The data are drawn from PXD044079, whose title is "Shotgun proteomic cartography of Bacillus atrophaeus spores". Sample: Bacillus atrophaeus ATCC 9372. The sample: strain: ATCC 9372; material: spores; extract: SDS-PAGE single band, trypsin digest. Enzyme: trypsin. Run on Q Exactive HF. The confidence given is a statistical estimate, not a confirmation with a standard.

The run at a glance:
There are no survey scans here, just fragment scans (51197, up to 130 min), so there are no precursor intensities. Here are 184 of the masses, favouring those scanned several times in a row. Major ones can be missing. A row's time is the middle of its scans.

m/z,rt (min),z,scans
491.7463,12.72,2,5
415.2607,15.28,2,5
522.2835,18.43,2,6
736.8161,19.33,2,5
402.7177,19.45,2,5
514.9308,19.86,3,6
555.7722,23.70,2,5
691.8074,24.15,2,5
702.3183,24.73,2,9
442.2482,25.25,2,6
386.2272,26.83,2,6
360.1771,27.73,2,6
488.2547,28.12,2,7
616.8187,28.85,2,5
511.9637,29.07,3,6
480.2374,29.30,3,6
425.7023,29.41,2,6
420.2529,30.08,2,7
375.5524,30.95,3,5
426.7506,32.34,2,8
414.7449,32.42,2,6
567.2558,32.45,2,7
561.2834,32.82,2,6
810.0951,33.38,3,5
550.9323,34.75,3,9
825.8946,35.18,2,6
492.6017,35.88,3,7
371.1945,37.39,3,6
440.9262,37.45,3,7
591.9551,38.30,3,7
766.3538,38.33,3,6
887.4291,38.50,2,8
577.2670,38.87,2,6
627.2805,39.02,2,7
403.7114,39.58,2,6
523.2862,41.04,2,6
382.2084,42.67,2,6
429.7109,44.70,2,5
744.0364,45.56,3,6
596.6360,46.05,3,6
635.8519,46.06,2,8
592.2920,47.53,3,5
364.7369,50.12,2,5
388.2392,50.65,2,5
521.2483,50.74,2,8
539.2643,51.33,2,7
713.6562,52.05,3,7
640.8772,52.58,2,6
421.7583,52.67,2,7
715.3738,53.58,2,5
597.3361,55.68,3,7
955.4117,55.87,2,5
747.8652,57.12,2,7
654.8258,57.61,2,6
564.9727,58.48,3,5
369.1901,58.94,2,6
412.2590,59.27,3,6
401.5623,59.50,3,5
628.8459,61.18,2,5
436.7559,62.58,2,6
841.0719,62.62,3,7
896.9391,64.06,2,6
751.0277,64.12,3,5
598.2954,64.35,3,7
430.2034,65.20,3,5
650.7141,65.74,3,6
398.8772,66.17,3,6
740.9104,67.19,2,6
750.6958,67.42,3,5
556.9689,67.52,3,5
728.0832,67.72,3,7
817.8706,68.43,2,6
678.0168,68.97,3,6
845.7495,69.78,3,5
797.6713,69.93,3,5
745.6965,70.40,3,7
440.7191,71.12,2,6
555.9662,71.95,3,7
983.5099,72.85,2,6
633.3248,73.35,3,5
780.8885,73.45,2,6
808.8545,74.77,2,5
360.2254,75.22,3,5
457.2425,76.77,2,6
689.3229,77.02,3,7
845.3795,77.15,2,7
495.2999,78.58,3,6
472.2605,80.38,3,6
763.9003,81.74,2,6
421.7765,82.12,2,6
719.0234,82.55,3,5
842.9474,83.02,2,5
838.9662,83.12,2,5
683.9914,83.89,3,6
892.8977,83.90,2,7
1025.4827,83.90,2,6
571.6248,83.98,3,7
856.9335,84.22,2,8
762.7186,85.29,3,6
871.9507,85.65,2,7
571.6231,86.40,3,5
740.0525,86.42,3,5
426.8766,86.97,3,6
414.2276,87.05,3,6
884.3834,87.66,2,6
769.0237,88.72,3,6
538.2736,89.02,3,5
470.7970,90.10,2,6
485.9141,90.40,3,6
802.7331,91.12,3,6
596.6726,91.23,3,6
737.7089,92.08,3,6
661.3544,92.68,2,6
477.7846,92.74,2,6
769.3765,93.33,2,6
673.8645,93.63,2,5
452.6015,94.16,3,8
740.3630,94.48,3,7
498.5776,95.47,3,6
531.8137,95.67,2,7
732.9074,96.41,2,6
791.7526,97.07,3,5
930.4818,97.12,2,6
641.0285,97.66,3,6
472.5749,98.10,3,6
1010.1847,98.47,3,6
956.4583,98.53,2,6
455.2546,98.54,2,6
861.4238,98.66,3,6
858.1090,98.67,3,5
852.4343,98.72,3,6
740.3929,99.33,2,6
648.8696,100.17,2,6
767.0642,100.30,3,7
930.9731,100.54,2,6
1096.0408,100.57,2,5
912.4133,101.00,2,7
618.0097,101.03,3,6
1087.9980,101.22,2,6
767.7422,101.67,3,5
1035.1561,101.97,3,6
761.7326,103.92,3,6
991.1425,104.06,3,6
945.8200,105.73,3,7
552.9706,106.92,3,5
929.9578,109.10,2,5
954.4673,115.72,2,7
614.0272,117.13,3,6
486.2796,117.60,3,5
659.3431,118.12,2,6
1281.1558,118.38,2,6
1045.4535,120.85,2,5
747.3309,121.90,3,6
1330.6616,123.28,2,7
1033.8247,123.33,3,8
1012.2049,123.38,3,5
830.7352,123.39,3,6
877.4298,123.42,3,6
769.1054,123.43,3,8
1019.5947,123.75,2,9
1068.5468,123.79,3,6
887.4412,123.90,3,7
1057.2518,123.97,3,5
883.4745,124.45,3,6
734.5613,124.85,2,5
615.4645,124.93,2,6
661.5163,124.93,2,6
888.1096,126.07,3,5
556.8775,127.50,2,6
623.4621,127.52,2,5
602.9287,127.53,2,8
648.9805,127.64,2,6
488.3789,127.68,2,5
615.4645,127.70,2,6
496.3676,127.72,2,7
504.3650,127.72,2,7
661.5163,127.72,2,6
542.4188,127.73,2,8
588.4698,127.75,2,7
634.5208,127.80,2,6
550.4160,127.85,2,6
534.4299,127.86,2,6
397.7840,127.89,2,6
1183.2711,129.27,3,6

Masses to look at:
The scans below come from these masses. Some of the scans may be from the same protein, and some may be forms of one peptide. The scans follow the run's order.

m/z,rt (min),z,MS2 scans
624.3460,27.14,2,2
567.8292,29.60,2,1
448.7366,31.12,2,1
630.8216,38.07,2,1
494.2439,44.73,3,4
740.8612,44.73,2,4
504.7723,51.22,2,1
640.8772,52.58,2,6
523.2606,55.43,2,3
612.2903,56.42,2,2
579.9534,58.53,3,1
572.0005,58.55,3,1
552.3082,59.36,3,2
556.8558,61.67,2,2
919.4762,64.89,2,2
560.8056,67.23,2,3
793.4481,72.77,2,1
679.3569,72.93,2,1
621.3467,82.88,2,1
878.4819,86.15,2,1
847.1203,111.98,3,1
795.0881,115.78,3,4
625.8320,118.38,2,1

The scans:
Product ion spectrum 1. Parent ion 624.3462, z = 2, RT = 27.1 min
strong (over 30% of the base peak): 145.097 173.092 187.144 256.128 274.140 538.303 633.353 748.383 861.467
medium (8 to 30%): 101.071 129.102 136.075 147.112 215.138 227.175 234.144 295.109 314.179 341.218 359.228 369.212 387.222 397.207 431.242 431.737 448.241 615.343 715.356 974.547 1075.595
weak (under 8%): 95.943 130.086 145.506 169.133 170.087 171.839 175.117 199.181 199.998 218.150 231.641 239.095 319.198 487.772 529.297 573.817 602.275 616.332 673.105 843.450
Proposed peptide: TATIIDGKETAK 99%
From: Bifunctional protein FolD (folD, A0ABN3ZBN6)
Peaks accounted for:
129.102: y1-H2O
130.086: y1-NH3
145.097: a2
147.112: y1
173.092: b2
187.144: int(TI-CO)
199.181: int(II-CO)
215.138: int(TI)
218.150: y2
227.175: int(II)
256.128: b3-H2O
274.140: b3
319.198: y3
359.228: a4
369.212: b4-H2O
387.222: b4
431.242: y8^2+
448.241: y4
487.772: y9^2+
529.297: y10-H2O^2+
538.303: y10^2+
573.817: y11^2+
615.343: b6
616.332: y6-NH3
633.353: y6
748.383: y7
843.450: y8-H2O
861.467: y8
974.547: y9
1075.595: y10

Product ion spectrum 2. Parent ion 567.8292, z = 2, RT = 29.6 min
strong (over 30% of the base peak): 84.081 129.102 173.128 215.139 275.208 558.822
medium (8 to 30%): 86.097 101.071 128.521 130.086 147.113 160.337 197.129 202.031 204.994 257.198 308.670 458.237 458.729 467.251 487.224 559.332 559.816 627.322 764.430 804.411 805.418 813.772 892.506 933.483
Proposed peptide: none found

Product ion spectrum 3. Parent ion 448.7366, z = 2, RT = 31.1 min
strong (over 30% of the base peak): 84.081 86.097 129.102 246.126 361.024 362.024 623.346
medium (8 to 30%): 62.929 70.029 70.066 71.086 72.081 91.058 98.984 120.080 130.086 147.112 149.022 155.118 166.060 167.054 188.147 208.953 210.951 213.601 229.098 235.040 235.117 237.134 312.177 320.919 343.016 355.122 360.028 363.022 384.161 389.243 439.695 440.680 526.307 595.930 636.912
Proposed peptide: C[Carbamidomethyl]LPHLEK 60%
From: Aspartate phosphatase response regulator (BATR1942_01015, A0ABM5LTV4), if the peptide is right
Peaks accounted for:
70.066: imm. P
84.081: imm. K-NH3
86.097: imm. L/I
129.102: y1-H2O
130.086: y1-NH3
147.112: y1
246.126: a2
312.177: y5^2+
389.243: y3
526.307: y4
623.346: y5

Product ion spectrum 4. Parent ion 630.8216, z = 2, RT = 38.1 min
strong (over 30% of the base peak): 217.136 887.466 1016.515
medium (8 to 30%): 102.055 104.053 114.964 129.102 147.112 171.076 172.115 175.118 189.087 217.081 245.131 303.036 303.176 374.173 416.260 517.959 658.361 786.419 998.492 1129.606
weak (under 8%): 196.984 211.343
Proposed peptide: MIETQNQIQR 99%
From: Aspartate phosphatase response regulator (BATR1942_01015, A0ABM5LTV4)
Peaks accounted for:
102.055: imm. E
104.053: imm. M
175.118: y1
217.136: a2
245.131: b2
303.176: y2
374.173: b3
416.260: y3
658.361: y5
786.419: y6
887.466: y7
998.492: y8-H2O
1016.515: y8

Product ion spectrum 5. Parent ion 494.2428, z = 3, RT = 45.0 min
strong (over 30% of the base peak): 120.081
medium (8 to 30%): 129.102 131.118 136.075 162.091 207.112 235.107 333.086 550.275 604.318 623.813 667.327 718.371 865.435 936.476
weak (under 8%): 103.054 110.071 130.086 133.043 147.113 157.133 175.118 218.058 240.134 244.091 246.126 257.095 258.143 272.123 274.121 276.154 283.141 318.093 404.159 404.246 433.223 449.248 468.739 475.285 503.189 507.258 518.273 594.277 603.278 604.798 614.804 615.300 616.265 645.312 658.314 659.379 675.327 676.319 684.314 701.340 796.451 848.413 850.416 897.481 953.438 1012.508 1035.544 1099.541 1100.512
Proposed peptide: LC[Carbamidomethyl]GDVAFNEAKEK 99%
From: Bifunctional protein FolD (folD, A0ABN3ZBN6)
Peaks accounted for:
120.081: imm. F
129.102: y1-H2O
130.086: y1-NH3
133.043: imm. C(cam)
147.113: y1
218.058: int(C[Carbamidomethyl]G)
244.091: int(NE)
246.126: a2
258.143: y2-H2O
272.123: int(GDV)
274.121: b2
276.154: y2
333.086: int(C[Carbamidomethyl]GD)
404.246: y3
433.223: y7^2+
468.739: y8^2+
475.285: y4
518.273: y9^2+
594.277: b11-H2O^2+
603.278: b11^2+
604.318: y5
616.265: b6
684.314: y12^2+
701.340: y6-NH3
718.371: y6
848.413: y7-NH3
865.435: y7
936.476: y8
1035.544: y9
Probable co-eluting peptide: FSFSDTHNRLEK, charge 3, m/z 494.24; its peaks: b2 235.107, y5 659.379, y7 897.481, y8 1012.508, y9 1099.541

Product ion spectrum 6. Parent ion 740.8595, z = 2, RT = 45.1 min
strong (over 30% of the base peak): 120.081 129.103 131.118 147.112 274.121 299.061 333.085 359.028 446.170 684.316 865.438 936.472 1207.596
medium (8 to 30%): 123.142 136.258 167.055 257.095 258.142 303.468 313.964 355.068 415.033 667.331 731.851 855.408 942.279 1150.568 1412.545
The same neutral mass as scan 5, at another charge and at about the same time. Recurring here: that scan's b2, y1, y7, y8 and y12^2+.
Proposed peptide: LC[Carbamidomethyl]GDVAFNEAKEK 99%
From: Bifunctional protein FolD (folD, A0ABN3ZBN6)
Peaks accounted for:
120.081: imm. F
129.103: y1-H2O
147.112: y1
258.142: y2-H2O
274.121: b2
333.085: int(C[Carbamidomethyl]GD)
446.170: b4
684.316: y12^2+
731.851: parent-H2O^2+
865.438: y7
936.472: y8
1150.568: y10
1207.596: y11

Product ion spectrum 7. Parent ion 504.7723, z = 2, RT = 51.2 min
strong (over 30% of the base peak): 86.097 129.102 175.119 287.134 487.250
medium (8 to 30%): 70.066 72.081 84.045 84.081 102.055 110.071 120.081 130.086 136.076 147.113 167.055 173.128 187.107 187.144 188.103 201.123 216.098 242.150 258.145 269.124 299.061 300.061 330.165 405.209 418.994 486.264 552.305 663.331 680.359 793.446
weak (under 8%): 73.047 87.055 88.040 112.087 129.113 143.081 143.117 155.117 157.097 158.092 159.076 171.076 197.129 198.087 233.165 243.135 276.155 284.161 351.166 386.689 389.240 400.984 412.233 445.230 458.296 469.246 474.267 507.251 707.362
Proposed peptide: NTIQYLEK 99%
From: Aspartate phosphatase response regulator (BATR1942_01015, A0ABM5LTV4)
Peaks accounted for:
84.045: imm. E-H2O
84.081: imm. K-NH3
86.097: imm. L/I
87.055: a1
102.055: imm. E
129.102: y1-H2O
130.086: y1-NH3
136.076: imm. Y
147.113: y1
188.103: a2
198.087: b2-H2O
216.098: b2
258.145: y2-H2O
276.155: y2
389.240: y3
552.305: y4
663.331: y5-NH3
680.359: y5
793.446: y6

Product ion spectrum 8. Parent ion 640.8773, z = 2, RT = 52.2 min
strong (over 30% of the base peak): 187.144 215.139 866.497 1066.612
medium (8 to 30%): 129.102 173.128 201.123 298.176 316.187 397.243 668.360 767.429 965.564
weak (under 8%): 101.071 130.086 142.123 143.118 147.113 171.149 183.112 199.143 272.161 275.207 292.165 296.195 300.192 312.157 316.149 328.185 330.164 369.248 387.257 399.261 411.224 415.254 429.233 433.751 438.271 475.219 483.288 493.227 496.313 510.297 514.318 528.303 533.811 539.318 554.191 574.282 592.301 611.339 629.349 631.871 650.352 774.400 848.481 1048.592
Proposed peptide: TITVVVETYKK 99%
From: Small ribosomal subunit protein uS17 (rpsQ, A0ABM5M414)
Peaks accounted for:
129.102: y1-H2O
130.086: y1-NH3
147.113: y1
171.149: int(VV-CO)
173.128: int(TV-CO)
183.112: int(TV-H2O)
187.144: a2
199.143: int(VV)
201.123: int(TV)
215.139: b2
275.207: y2
292.165: int(YK)
298.176: b3-H2O
300.192: int(TVV)
312.157: int(VET-H2O)
316.187: b3
328.185: int(VVE)
330.164: int(VET)
387.257: a4
397.243: b4-H2O
399.261: int(TVVV)
415.254: b4
429.233: int(VVET)
433.751: y7^2+
438.271: y3
483.288: y8^2+
493.227: int(VETY)
496.313: b5-H2O
514.318: b5
533.811: y9^2+
539.318: y4
631.871: parent-H2O^2+
650.352: y5-H2O
668.360: y5
767.429: y6
848.481: y7-H2O
866.497: y7
965.564: y8
1066.612: y9

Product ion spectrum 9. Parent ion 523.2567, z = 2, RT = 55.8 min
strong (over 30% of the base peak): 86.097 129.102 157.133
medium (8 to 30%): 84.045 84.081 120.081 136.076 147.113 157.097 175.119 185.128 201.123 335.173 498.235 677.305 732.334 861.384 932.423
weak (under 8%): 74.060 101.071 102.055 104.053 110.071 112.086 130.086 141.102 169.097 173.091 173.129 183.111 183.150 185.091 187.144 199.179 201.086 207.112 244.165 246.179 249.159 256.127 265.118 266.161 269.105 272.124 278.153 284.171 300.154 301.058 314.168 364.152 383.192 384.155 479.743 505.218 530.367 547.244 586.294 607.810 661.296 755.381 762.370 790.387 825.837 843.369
Proposed peptide: LAEAYYGMK 99%
From: Aspartate phosphatase response regulator (BATR1942_01015, A0ABM5LTV4)
Peaks accounted for:
84.045: imm. E-H2O
84.081: imm. K-NH3
86.097: imm. L/I
102.055: imm. E
104.053: imm. M
129.102: y1-H2O
130.086: y1-NH3
136.076: imm. Y
147.113: y1
157.133: a2
173.091: int(AE-CO)
185.128: b2
201.086: int(AE)
272.124: int(AEA)
278.153: y2
314.168: b3
335.173: y3
384.155: int(YYG)
498.235: y4
661.296: y5
732.334: y6
843.369: y7-H2O
861.384: y7
932.423: y8

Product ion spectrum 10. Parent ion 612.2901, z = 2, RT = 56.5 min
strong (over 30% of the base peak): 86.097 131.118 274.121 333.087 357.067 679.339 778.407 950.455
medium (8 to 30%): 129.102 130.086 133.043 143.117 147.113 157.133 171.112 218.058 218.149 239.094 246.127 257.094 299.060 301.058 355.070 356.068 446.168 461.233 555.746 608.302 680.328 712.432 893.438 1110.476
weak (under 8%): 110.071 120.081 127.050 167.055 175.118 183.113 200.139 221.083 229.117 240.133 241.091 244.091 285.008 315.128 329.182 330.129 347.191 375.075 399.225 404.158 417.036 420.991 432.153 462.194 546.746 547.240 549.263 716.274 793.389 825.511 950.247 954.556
Compared with scan 6, this peptide measures about 257.14 Da lighter. The peaks in common include scan 6's b2, b4 and y1. Moved by the same mass, divided by the ion's charge: that scan's y7 to 608.302 (y5 here), y8 to 679.339 (y6 here), y10 to 893.438 (y8 here), y11 to 950.455 (y9 here), y12^2+ to 555.746 (y10^2+ here).
Proposed peptide: LC[Carbamidomethyl]GDVAFNEAK 99%
From: Bifunctional protein FolD (folD, A0ABN3ZBN6)
Peaks accounted for:
86.097: imm. L/I
120.081: imm. F
129.102: y1-H2O
130.086: y1-NH3
133.043: imm. C(cam)
143.117: int(VA-CO)
147.113: y1
171.112: int(VA)
200.139: y2-H2O
218.058: int(C[Carbamidomethyl]G)
218.149: y2
244.091: int(NE)
246.127: a2
274.121: b2
315.128: int(NEA)
329.182: y3-H2O
333.087: int(C[Carbamidomethyl]GD)
347.191: y3
432.153: int(C[Carbamidomethyl]GDV)
446.168: b4
461.233: y4
462.194: int(AFNE)
546.746: y10-H2O^2+
555.746: y10^2+
608.302: y5
679.339: y6
778.407: y7
893.438: y8
950.455: y9
1110.476: y10

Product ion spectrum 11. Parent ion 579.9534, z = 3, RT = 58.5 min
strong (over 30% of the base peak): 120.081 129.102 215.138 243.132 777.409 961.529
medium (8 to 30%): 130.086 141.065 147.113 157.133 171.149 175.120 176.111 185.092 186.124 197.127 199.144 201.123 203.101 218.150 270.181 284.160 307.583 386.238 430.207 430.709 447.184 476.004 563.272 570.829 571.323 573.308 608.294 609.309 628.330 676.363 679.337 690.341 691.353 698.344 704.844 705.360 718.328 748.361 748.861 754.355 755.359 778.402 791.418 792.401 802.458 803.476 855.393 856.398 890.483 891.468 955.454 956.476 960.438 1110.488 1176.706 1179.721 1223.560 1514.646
Against scan 10, the neutral mass is about 514.27 Da heavier. The peaks in common include scan 10's y1, y2, y5, y6, y7 and y10. Moved by the same mass: scan 10's b4 to 960.438 (b9 here).
Proposed peptide: LESGKLC[Carbamidomethyl]GDVAFNEAK 99%
From: Bifunctional protein FolD (folD, A0ABN3ZBN6)
Peaks accounted for:
120.081: imm. F
129.102: y1-H2O
130.086: y1-NH3
147.113: y1
201.123: y2-NH3
215.138: a2
218.150: y2
243.132: b2
386.238: int(SGKL)
608.294: y5
679.337: y6
704.844: y13^2+
748.361: y14^2+
748.861: y14^2+ isotope
778.402: y7
960.438: b9
1110.488: y10
1223.560: y11

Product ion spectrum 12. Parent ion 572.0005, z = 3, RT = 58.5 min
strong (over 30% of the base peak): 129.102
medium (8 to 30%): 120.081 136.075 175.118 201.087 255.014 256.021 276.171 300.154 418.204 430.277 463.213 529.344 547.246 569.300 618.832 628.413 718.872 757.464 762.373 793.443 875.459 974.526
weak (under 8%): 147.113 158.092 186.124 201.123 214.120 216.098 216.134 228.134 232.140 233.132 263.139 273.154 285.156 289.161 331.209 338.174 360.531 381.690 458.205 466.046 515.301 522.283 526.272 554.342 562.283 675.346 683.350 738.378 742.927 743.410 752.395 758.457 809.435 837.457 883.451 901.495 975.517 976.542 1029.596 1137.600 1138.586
Proposed peptide: KTNIDLSGKEVVVVGR 99%
From: Bifunctional protein FolD (folD, A0ABN3ZBN6)
Peaks accounted for:
158.092: y1-NH3
175.118: y1
232.140: y2
331.209: y3
430.277: y4
515.301: y10^2+
529.344: y5
628.413: y6
742.927: y14^2+
757.464: y7
793.443: y15^2+
1029.596: y10
Probable co-eluting peptide: FKAEVYVLSKEEGGR, charge 3, m/z 571.30; its peaks: b2 276.171, y3 289.161, y4 418.204, y5 547.246, b6 738.378, y7 762.373, y8 875.459, y9 974.526

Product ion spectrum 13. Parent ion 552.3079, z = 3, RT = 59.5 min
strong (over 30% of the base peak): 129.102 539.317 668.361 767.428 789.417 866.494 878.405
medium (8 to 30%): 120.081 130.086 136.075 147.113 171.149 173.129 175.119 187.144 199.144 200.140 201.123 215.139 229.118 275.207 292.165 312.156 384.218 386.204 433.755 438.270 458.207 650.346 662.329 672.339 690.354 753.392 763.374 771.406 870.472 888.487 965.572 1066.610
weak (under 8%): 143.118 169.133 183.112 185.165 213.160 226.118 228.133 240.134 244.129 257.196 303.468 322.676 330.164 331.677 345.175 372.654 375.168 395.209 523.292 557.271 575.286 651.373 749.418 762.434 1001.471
Compared with scan 8, the neutral mass is about 374.16 Da heavier. Recurring here: scan 8's y3, y4, y5, y6, y7, y7^2+, y8 and y9. Shifted by that mass: that scan's b3 to 690.354 (b6 here), b4 to 789.417 (b7 here), b5 to 888.487 (b8 here).
Proposed peptide: MDKTITVVVETYKK 99%
From: Small ribosomal subunit protein uS17 (rpsQ, A0ABM5M414)
Peaks accounted for:
129.102: y1-H2O
130.086: y1-NH3
136.075: imm. Y
147.113: y1
171.149: int(VV-CO)
173.129: int(TV-CO)
183.112: int(TV-H2O)
187.144: int(TI-CO)
199.144: int(VV)
201.123: int(TV)
215.139: int(TI)
229.118: int(VE)
244.129: int(DK)
257.196: y2-H2O
275.207: y2
292.165: int(YK)
312.156: int(VET-H2O)
330.164: int(VET)
345.175: int(DKT)
375.168: b3
384.218: y6^2+
386.204: b7-H2O^2+
395.209: b7^2+
433.755: y7^2+
438.270: y3
458.207: b4-H2O
539.317: y4
650.346: y5-H2O
668.361: y5
672.339: b6-H2O
690.354: b6
749.418: y6-H2O
762.434: y13^2+
767.428: y6
771.406: b7-H2O
789.417: b7
866.494: y7
870.472: b8-H2O
888.487: b8
965.572: y8
1066.610: y9

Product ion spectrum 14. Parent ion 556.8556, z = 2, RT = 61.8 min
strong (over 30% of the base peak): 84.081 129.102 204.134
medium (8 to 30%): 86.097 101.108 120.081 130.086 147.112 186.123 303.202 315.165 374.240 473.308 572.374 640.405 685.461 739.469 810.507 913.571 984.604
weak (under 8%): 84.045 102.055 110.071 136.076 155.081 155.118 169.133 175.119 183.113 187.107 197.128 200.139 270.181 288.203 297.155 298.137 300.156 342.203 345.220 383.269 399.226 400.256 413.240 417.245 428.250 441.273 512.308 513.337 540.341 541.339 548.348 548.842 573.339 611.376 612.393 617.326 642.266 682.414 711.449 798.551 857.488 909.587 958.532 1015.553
Proposed peptide: KADILVVAVGK 99%
From: Bifunctional protein FolD (folD, A0ABN3ZBN6)
Peaks accounted for:
84.081: imm. K-NH3
86.097: imm. L/I
101.108: a1
129.102: y1-H2O
130.086: y1-NH3
147.112: y1
183.113: b2-NH3
186.123: y2-H2O
187.107: y2-NH3
200.139: b2
204.134: y2
270.181: int(VVA)
297.155: b3-H2O
298.137: b3-NH3
300.156: int(ADI)
303.202: y3
315.165: b3
342.203: int(DIL)
374.240: y4
400.256: a4
413.240: int(ADIL)
428.250: b4
441.273: int(DILV)
473.308: y5
513.337: a5
541.339: b5
548.348: parent-NH3^2+
572.374: y6
640.405: b6
685.461: y7
739.469: b7
798.551: y8
810.507: b8
913.571: y9
984.604: y10

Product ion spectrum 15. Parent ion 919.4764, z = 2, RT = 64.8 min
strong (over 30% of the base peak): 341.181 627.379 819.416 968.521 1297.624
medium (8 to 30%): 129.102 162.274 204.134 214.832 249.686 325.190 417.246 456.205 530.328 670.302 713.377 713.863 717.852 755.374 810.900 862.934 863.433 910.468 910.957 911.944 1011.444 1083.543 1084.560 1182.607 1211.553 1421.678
Proposed peptide: ISPDKDVDGFHPLNVGK 99%
From: Bifunctional protein FolD (folD, A0ABN3ZBN6)
Peaks accounted for:
129.102: y1-H2O
204.134: y2
341.181: int(PDK)
417.246: y4
456.205: int(PDKD)
530.328: y5
627.379: y6
670.302: int(PDKDVD)
713.377: y13^2+
810.900: y15-NH3^2+
819.416: y15^2+
862.934: y16^2+
863.433: y16^2+ isotope
910.468: parent-H2O^2+
910.957: parent-NH3^2+
968.521: y9
1083.543: y10
1182.607: y11
1211.553: b11
1421.678: b13

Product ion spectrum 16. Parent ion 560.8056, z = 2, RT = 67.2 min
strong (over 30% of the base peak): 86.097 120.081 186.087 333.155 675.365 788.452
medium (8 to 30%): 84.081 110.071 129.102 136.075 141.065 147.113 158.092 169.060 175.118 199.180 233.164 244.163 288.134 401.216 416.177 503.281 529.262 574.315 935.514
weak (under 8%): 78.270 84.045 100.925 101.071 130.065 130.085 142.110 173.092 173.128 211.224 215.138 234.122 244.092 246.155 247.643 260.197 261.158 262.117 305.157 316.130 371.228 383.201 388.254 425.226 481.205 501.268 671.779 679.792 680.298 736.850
Proposed peptide: ANFITADQIK 99%
From: Bifunctional protein FolD (folD, A0ABN3ZBN6)
Peaks accounted for:
84.045: imm. Q-NH3
84.081: imm. K-NH3
86.097: imm. L/I
101.071: imm. Q
120.081: imm. F
129.102: y1-H2O
130.085: y1-NH3
147.113: y1
158.092: a2
169.060: b2-NH3
173.092: int(TA)
186.087: b2
215.138: int(IT)
233.164: int(FI-CO)
234.122: int(NF-CO)
244.092: int(DQ)
260.197: y2
261.158: int(FI)
262.117: int(NF)
305.157: a3
316.130: b3-NH3
333.155: b3
371.228: y3-NH3
388.254: y3
416.177: int(TADQ)
503.281: y4
574.315: y5
675.365: y6
788.452: y7
935.514: y8

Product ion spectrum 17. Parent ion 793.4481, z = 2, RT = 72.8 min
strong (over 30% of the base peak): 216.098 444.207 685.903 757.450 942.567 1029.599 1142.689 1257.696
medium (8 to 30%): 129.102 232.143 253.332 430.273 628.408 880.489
Compared with scan 12, the neutral mass is about 128.10 Da lighter. Recurring here: that scan's y2, y4, y6, y7 and y10.
Proposed peptide: TNIDLSGKEVVVVGR 99%
From: Bifunctional protein FolD (folD, A0ABN3ZBN6)
Peaks accounted for:
216.098: b2
232.143: y2
430.273: y4
444.207: b4
628.408: y6
685.903: y13^2+
757.450: y7
942.567: y9
1029.599: y10
1142.689: y11
1257.696: y12

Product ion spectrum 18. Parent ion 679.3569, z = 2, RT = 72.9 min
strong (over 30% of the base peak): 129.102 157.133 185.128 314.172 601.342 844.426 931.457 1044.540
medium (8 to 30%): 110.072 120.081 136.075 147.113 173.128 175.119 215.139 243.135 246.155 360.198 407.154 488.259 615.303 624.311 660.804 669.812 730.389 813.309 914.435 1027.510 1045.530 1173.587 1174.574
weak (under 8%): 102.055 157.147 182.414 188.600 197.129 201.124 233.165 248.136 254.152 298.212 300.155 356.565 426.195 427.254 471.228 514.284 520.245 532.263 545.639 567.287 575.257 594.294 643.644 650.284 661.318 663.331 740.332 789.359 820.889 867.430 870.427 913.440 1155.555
Proposed peptide: ALELSNELQNAR 99%
From: Aspartate phosphatase response regulator (BATR1942_01015, A0ABM5LTV4)
Peaks accounted for:
102.055: imm. E
157.133: a2
173.128: int(LS-CO)
175.119: y1
185.128: b2
201.124: int(LS)
215.139: int(LE-CO)
243.135: int(LE)
246.155: y2
314.172: b3
360.198: y3
427.254: b4
471.228: y4-NH3
488.259: y4
514.284: b5
601.342: y5
730.389: y6
844.426: y7
913.440: y8-H2O
914.435: y8-NH3
931.457: y8
1027.510: y9-NH3
1044.540: y9
1173.587: y10

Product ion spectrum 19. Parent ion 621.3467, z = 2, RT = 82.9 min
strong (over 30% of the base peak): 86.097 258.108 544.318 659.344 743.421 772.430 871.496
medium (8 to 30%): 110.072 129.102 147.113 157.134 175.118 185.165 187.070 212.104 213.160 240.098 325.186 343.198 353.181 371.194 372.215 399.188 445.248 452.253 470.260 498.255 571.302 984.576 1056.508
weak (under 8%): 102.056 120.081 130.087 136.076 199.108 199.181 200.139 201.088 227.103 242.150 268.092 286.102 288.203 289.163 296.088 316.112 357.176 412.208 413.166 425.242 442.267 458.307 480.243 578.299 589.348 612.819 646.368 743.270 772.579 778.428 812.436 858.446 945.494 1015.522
Proposed peptide: EGAIVIDVGVNR 99%
From: Bifunctional protein FolD (folD, A0ABN3ZBN6)
Peaks accounted for:
86.097: imm. L/I
102.056: a1
175.118: y1
185.165: int(IV-CO)
187.070: b2
213.160: int(IV)
240.098: b3-H2O
242.150: int(GAI)
258.108: b3
289.163: y2
343.198: a4
353.181: b4-H2O
371.194: b4
442.267: a5
445.248: y4
452.253: b5-H2O
470.260: b5
544.318: y5
659.344: y6
772.430: y7
871.496: y8
984.576: y9

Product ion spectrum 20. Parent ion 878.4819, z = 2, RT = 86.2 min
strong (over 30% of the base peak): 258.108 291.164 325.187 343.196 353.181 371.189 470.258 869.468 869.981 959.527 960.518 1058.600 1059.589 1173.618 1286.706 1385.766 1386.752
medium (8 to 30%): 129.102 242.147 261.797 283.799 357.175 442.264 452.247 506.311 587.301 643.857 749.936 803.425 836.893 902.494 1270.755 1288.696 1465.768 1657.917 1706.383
Relative to scan 19, this peptide measures about 514.27 Da heavier. Shared peaks include that scan's b3, b4 and b5. Moved by the same mass: scan 19's y2 to 803.425 (y7 here), y4 to 959.527 (y9 here), y5 to 1058.600 (y10 here), y6 to 1173.618 (y11 here), y7 to 1286.706 (y12 here).
Proposed peptide: EGAIVIDVGVNRLESGK 99%
From: Bifunctional protein FolD (folD, A0ABN3ZBN6)
Peaks accounted for:
129.102: y1-H2O
242.147: int(GAI)
258.108: b3
291.164: y3
343.196: a4
353.181: b4-H2O
371.189: b4
442.264: a5
452.247: b5-H2O
470.258: b5
643.857: y12^2+
749.936: y14^2+
803.425: y7
869.468: parent-H2O^2+
869.981: parent-NH3^2+
902.494: y8
959.527: y9
1058.600: y10
1173.618: y11
1286.706: y12
1385.766: y13

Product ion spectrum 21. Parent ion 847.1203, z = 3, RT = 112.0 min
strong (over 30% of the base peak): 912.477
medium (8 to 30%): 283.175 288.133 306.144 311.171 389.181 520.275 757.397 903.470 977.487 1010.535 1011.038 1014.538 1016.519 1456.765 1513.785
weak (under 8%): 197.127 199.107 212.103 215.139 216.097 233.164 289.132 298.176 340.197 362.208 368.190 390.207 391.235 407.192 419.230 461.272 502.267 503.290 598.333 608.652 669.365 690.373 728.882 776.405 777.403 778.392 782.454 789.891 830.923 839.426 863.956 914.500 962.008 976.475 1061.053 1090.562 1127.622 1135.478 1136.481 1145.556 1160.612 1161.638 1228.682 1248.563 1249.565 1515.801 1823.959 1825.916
Proposed peptide: ASFITPVPGGVGPMTITMLAHNTVK 99%
From: Bifunctional protein FolD (folD, A0ABN3ZBN6)
Peaks accounted for:
197.127: int(PV)
199.107: int(TP)
212.103: int(PGG)
215.139: int(IT)
216.097: int(NT)
288.133: b3-H2O
298.176: int(TPV)
306.144: b3
311.171: int(VPGG)
362.208: int(FIT)
368.190: int(PGGVG)
391.235: a4
419.230: b4
461.272: y4
502.267: b5-H2O
520.275: b5
598.333: y5
669.365: y6
728.882: y13^2+
757.397: y14^2+
782.454: y7
863.956: y17^2+
903.470: y18-H2O^2+
912.477: y18^2+
962.008: y19^2+
1010.535: y20^2+
1011.038: y20^2+ isotope
1014.538: y9
1061.053: y21^2+
1127.622: y10
1228.682: y11
1456.765: y13
1513.785: y14
1823.959: y18

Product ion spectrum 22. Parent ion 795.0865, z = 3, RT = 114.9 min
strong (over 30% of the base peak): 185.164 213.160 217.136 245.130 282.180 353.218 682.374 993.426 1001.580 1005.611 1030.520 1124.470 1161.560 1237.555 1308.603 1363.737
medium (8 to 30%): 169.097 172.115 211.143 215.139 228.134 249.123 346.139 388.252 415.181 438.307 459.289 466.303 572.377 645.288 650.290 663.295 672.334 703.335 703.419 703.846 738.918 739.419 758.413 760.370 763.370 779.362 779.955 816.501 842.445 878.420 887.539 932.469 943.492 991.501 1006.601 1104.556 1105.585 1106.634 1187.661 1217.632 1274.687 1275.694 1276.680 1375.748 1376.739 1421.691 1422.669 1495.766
Proposed peptide: MLLGEDTFLPC[Carbamidomethyl]TPHGIVELLK 90%
From: Bifunctional protein FolD (folD, A0ABN3ZBN6)
Peaks accounted for:
217.136: a2
245.130: b2
415.181: int(LGED)
682.374: y12^2+
738.918: y13^2+
739.419: y13^2+ isotope
760.370: b7
932.469: b17-H2O^2+
1005.611: y9
1363.737: y12

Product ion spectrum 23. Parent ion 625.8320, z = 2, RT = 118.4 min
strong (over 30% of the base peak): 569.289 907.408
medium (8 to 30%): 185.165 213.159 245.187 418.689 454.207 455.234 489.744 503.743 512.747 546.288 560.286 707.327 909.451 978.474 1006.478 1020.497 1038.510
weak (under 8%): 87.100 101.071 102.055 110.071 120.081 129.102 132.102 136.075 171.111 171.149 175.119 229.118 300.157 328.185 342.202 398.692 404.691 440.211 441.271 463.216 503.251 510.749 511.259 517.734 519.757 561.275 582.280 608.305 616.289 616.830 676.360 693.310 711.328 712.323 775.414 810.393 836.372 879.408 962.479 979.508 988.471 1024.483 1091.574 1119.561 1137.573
Proposed peptide: LVEVVEEAVII + a calcium ion in place of two protons (+37.947 Da) (site open) 90%
From: Small ribosomal subunit protein uS17 (rpsQ, A0ABM5M414)
Peaks accounted for:
102.055: imm. E
132.102: y1
185.165: a2
213.159: b2
245.187: y2
300.157: int(EAV)
328.185: int(VEV)
342.202: b3
441.271: b4
616.830: parent-H2O^2+
693.310: y6-H2O
707.327: b6
711.328: y6
810.393: y7
836.372: b7
907.408: b8
988.471: b9-H2O
1006.478: b9
1020.497: y9-H2O
1038.510: y9
1091.574: a10
1119.561: b10
1137.573: y10

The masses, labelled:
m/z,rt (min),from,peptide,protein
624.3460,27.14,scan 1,TATIIDGKETAK,folD
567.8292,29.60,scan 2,no label,-
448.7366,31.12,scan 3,C[Carbamidomethyl]LPHLEK (uncertain),"Aspartate phosphatase response regulator (A0ABM5LTV4), if the peptide is right"
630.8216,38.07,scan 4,MIETQNQIQR,Aspartate phosphatase response regulator (A0ABM5LTV4)
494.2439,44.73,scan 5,LC[Carbamidomethyl]GDVAFNEAKEK,folD
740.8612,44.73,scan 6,LC[Carbamidomethyl]GDVAFNEAKEK,folD
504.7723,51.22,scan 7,NTIQYLEK,Aspartate phosphatase response regulator (A0ABM5LTV4)
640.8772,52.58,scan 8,TITVVVETYKK,rpsQ
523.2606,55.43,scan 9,LAEAYYGMK,Aspartate phosphatase response regulator (A0ABM5LTV4)
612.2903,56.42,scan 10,LC[Carbamidomethyl]GDVAFNEAK,folD
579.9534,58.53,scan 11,LESGKLC[Carbamidomethyl]GDVAFNEAK,folD
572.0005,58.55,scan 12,KTNIDLSGKEVVVVGR,folD
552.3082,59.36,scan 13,MDKTITVVVETYKK,rpsQ
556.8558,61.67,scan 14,KADILVVAVGK,folD
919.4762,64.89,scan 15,ISPDKDVDGFHPLNVGK,folD
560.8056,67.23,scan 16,ANFITADQIK,folD
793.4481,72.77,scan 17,TNIDLSGKEVVVVGR,folD
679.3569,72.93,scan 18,ALELSNELQNAR,Aspartate phosphatase response regulator (A0ABM5LTV4)
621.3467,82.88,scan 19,EGAIVIDVGVNR,folD
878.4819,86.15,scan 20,EGAIVIDVGVNRLESGK,folD
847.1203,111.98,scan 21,ASFITPVPGGVGPMTITMLAHNTVK,folD
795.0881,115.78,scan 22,MLLGEDTFLPC[Carbamidomethyl]TPHGIVELLK,folD
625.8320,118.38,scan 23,LVEVVEEAVII with a calcium ion in place of two protons (+37.947 Da); the site is not settled,rpsQ

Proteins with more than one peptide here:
- Scans 1, 5, 6, 10, 11, 12, 14, 15, 16, 17, 19, 20, 21 and 22: 13 peptides of Bifunctional protein FolD (folD, A0ABN3ZBN6). These scans cover residues 2-13, 113-166 and 201-276 of its 283 residues.
- Scans 4, 7, 9 and 18: 4 peptides of Aspartate phosphatase response regulator (BATR1942_01015, A0ABM5LTV4). These scans cover residues 145-153, 206-217, 319-326 and 360-369 of its 376 residues. Scan 3 may belong here too.
- Scans 8, 13 and 23: 3 peptides of Small ribosomal subunit protein uS17 (rpsQ, A0ABM5M414). These scans cover residues 19-32 and 77-87 of its 87 residues.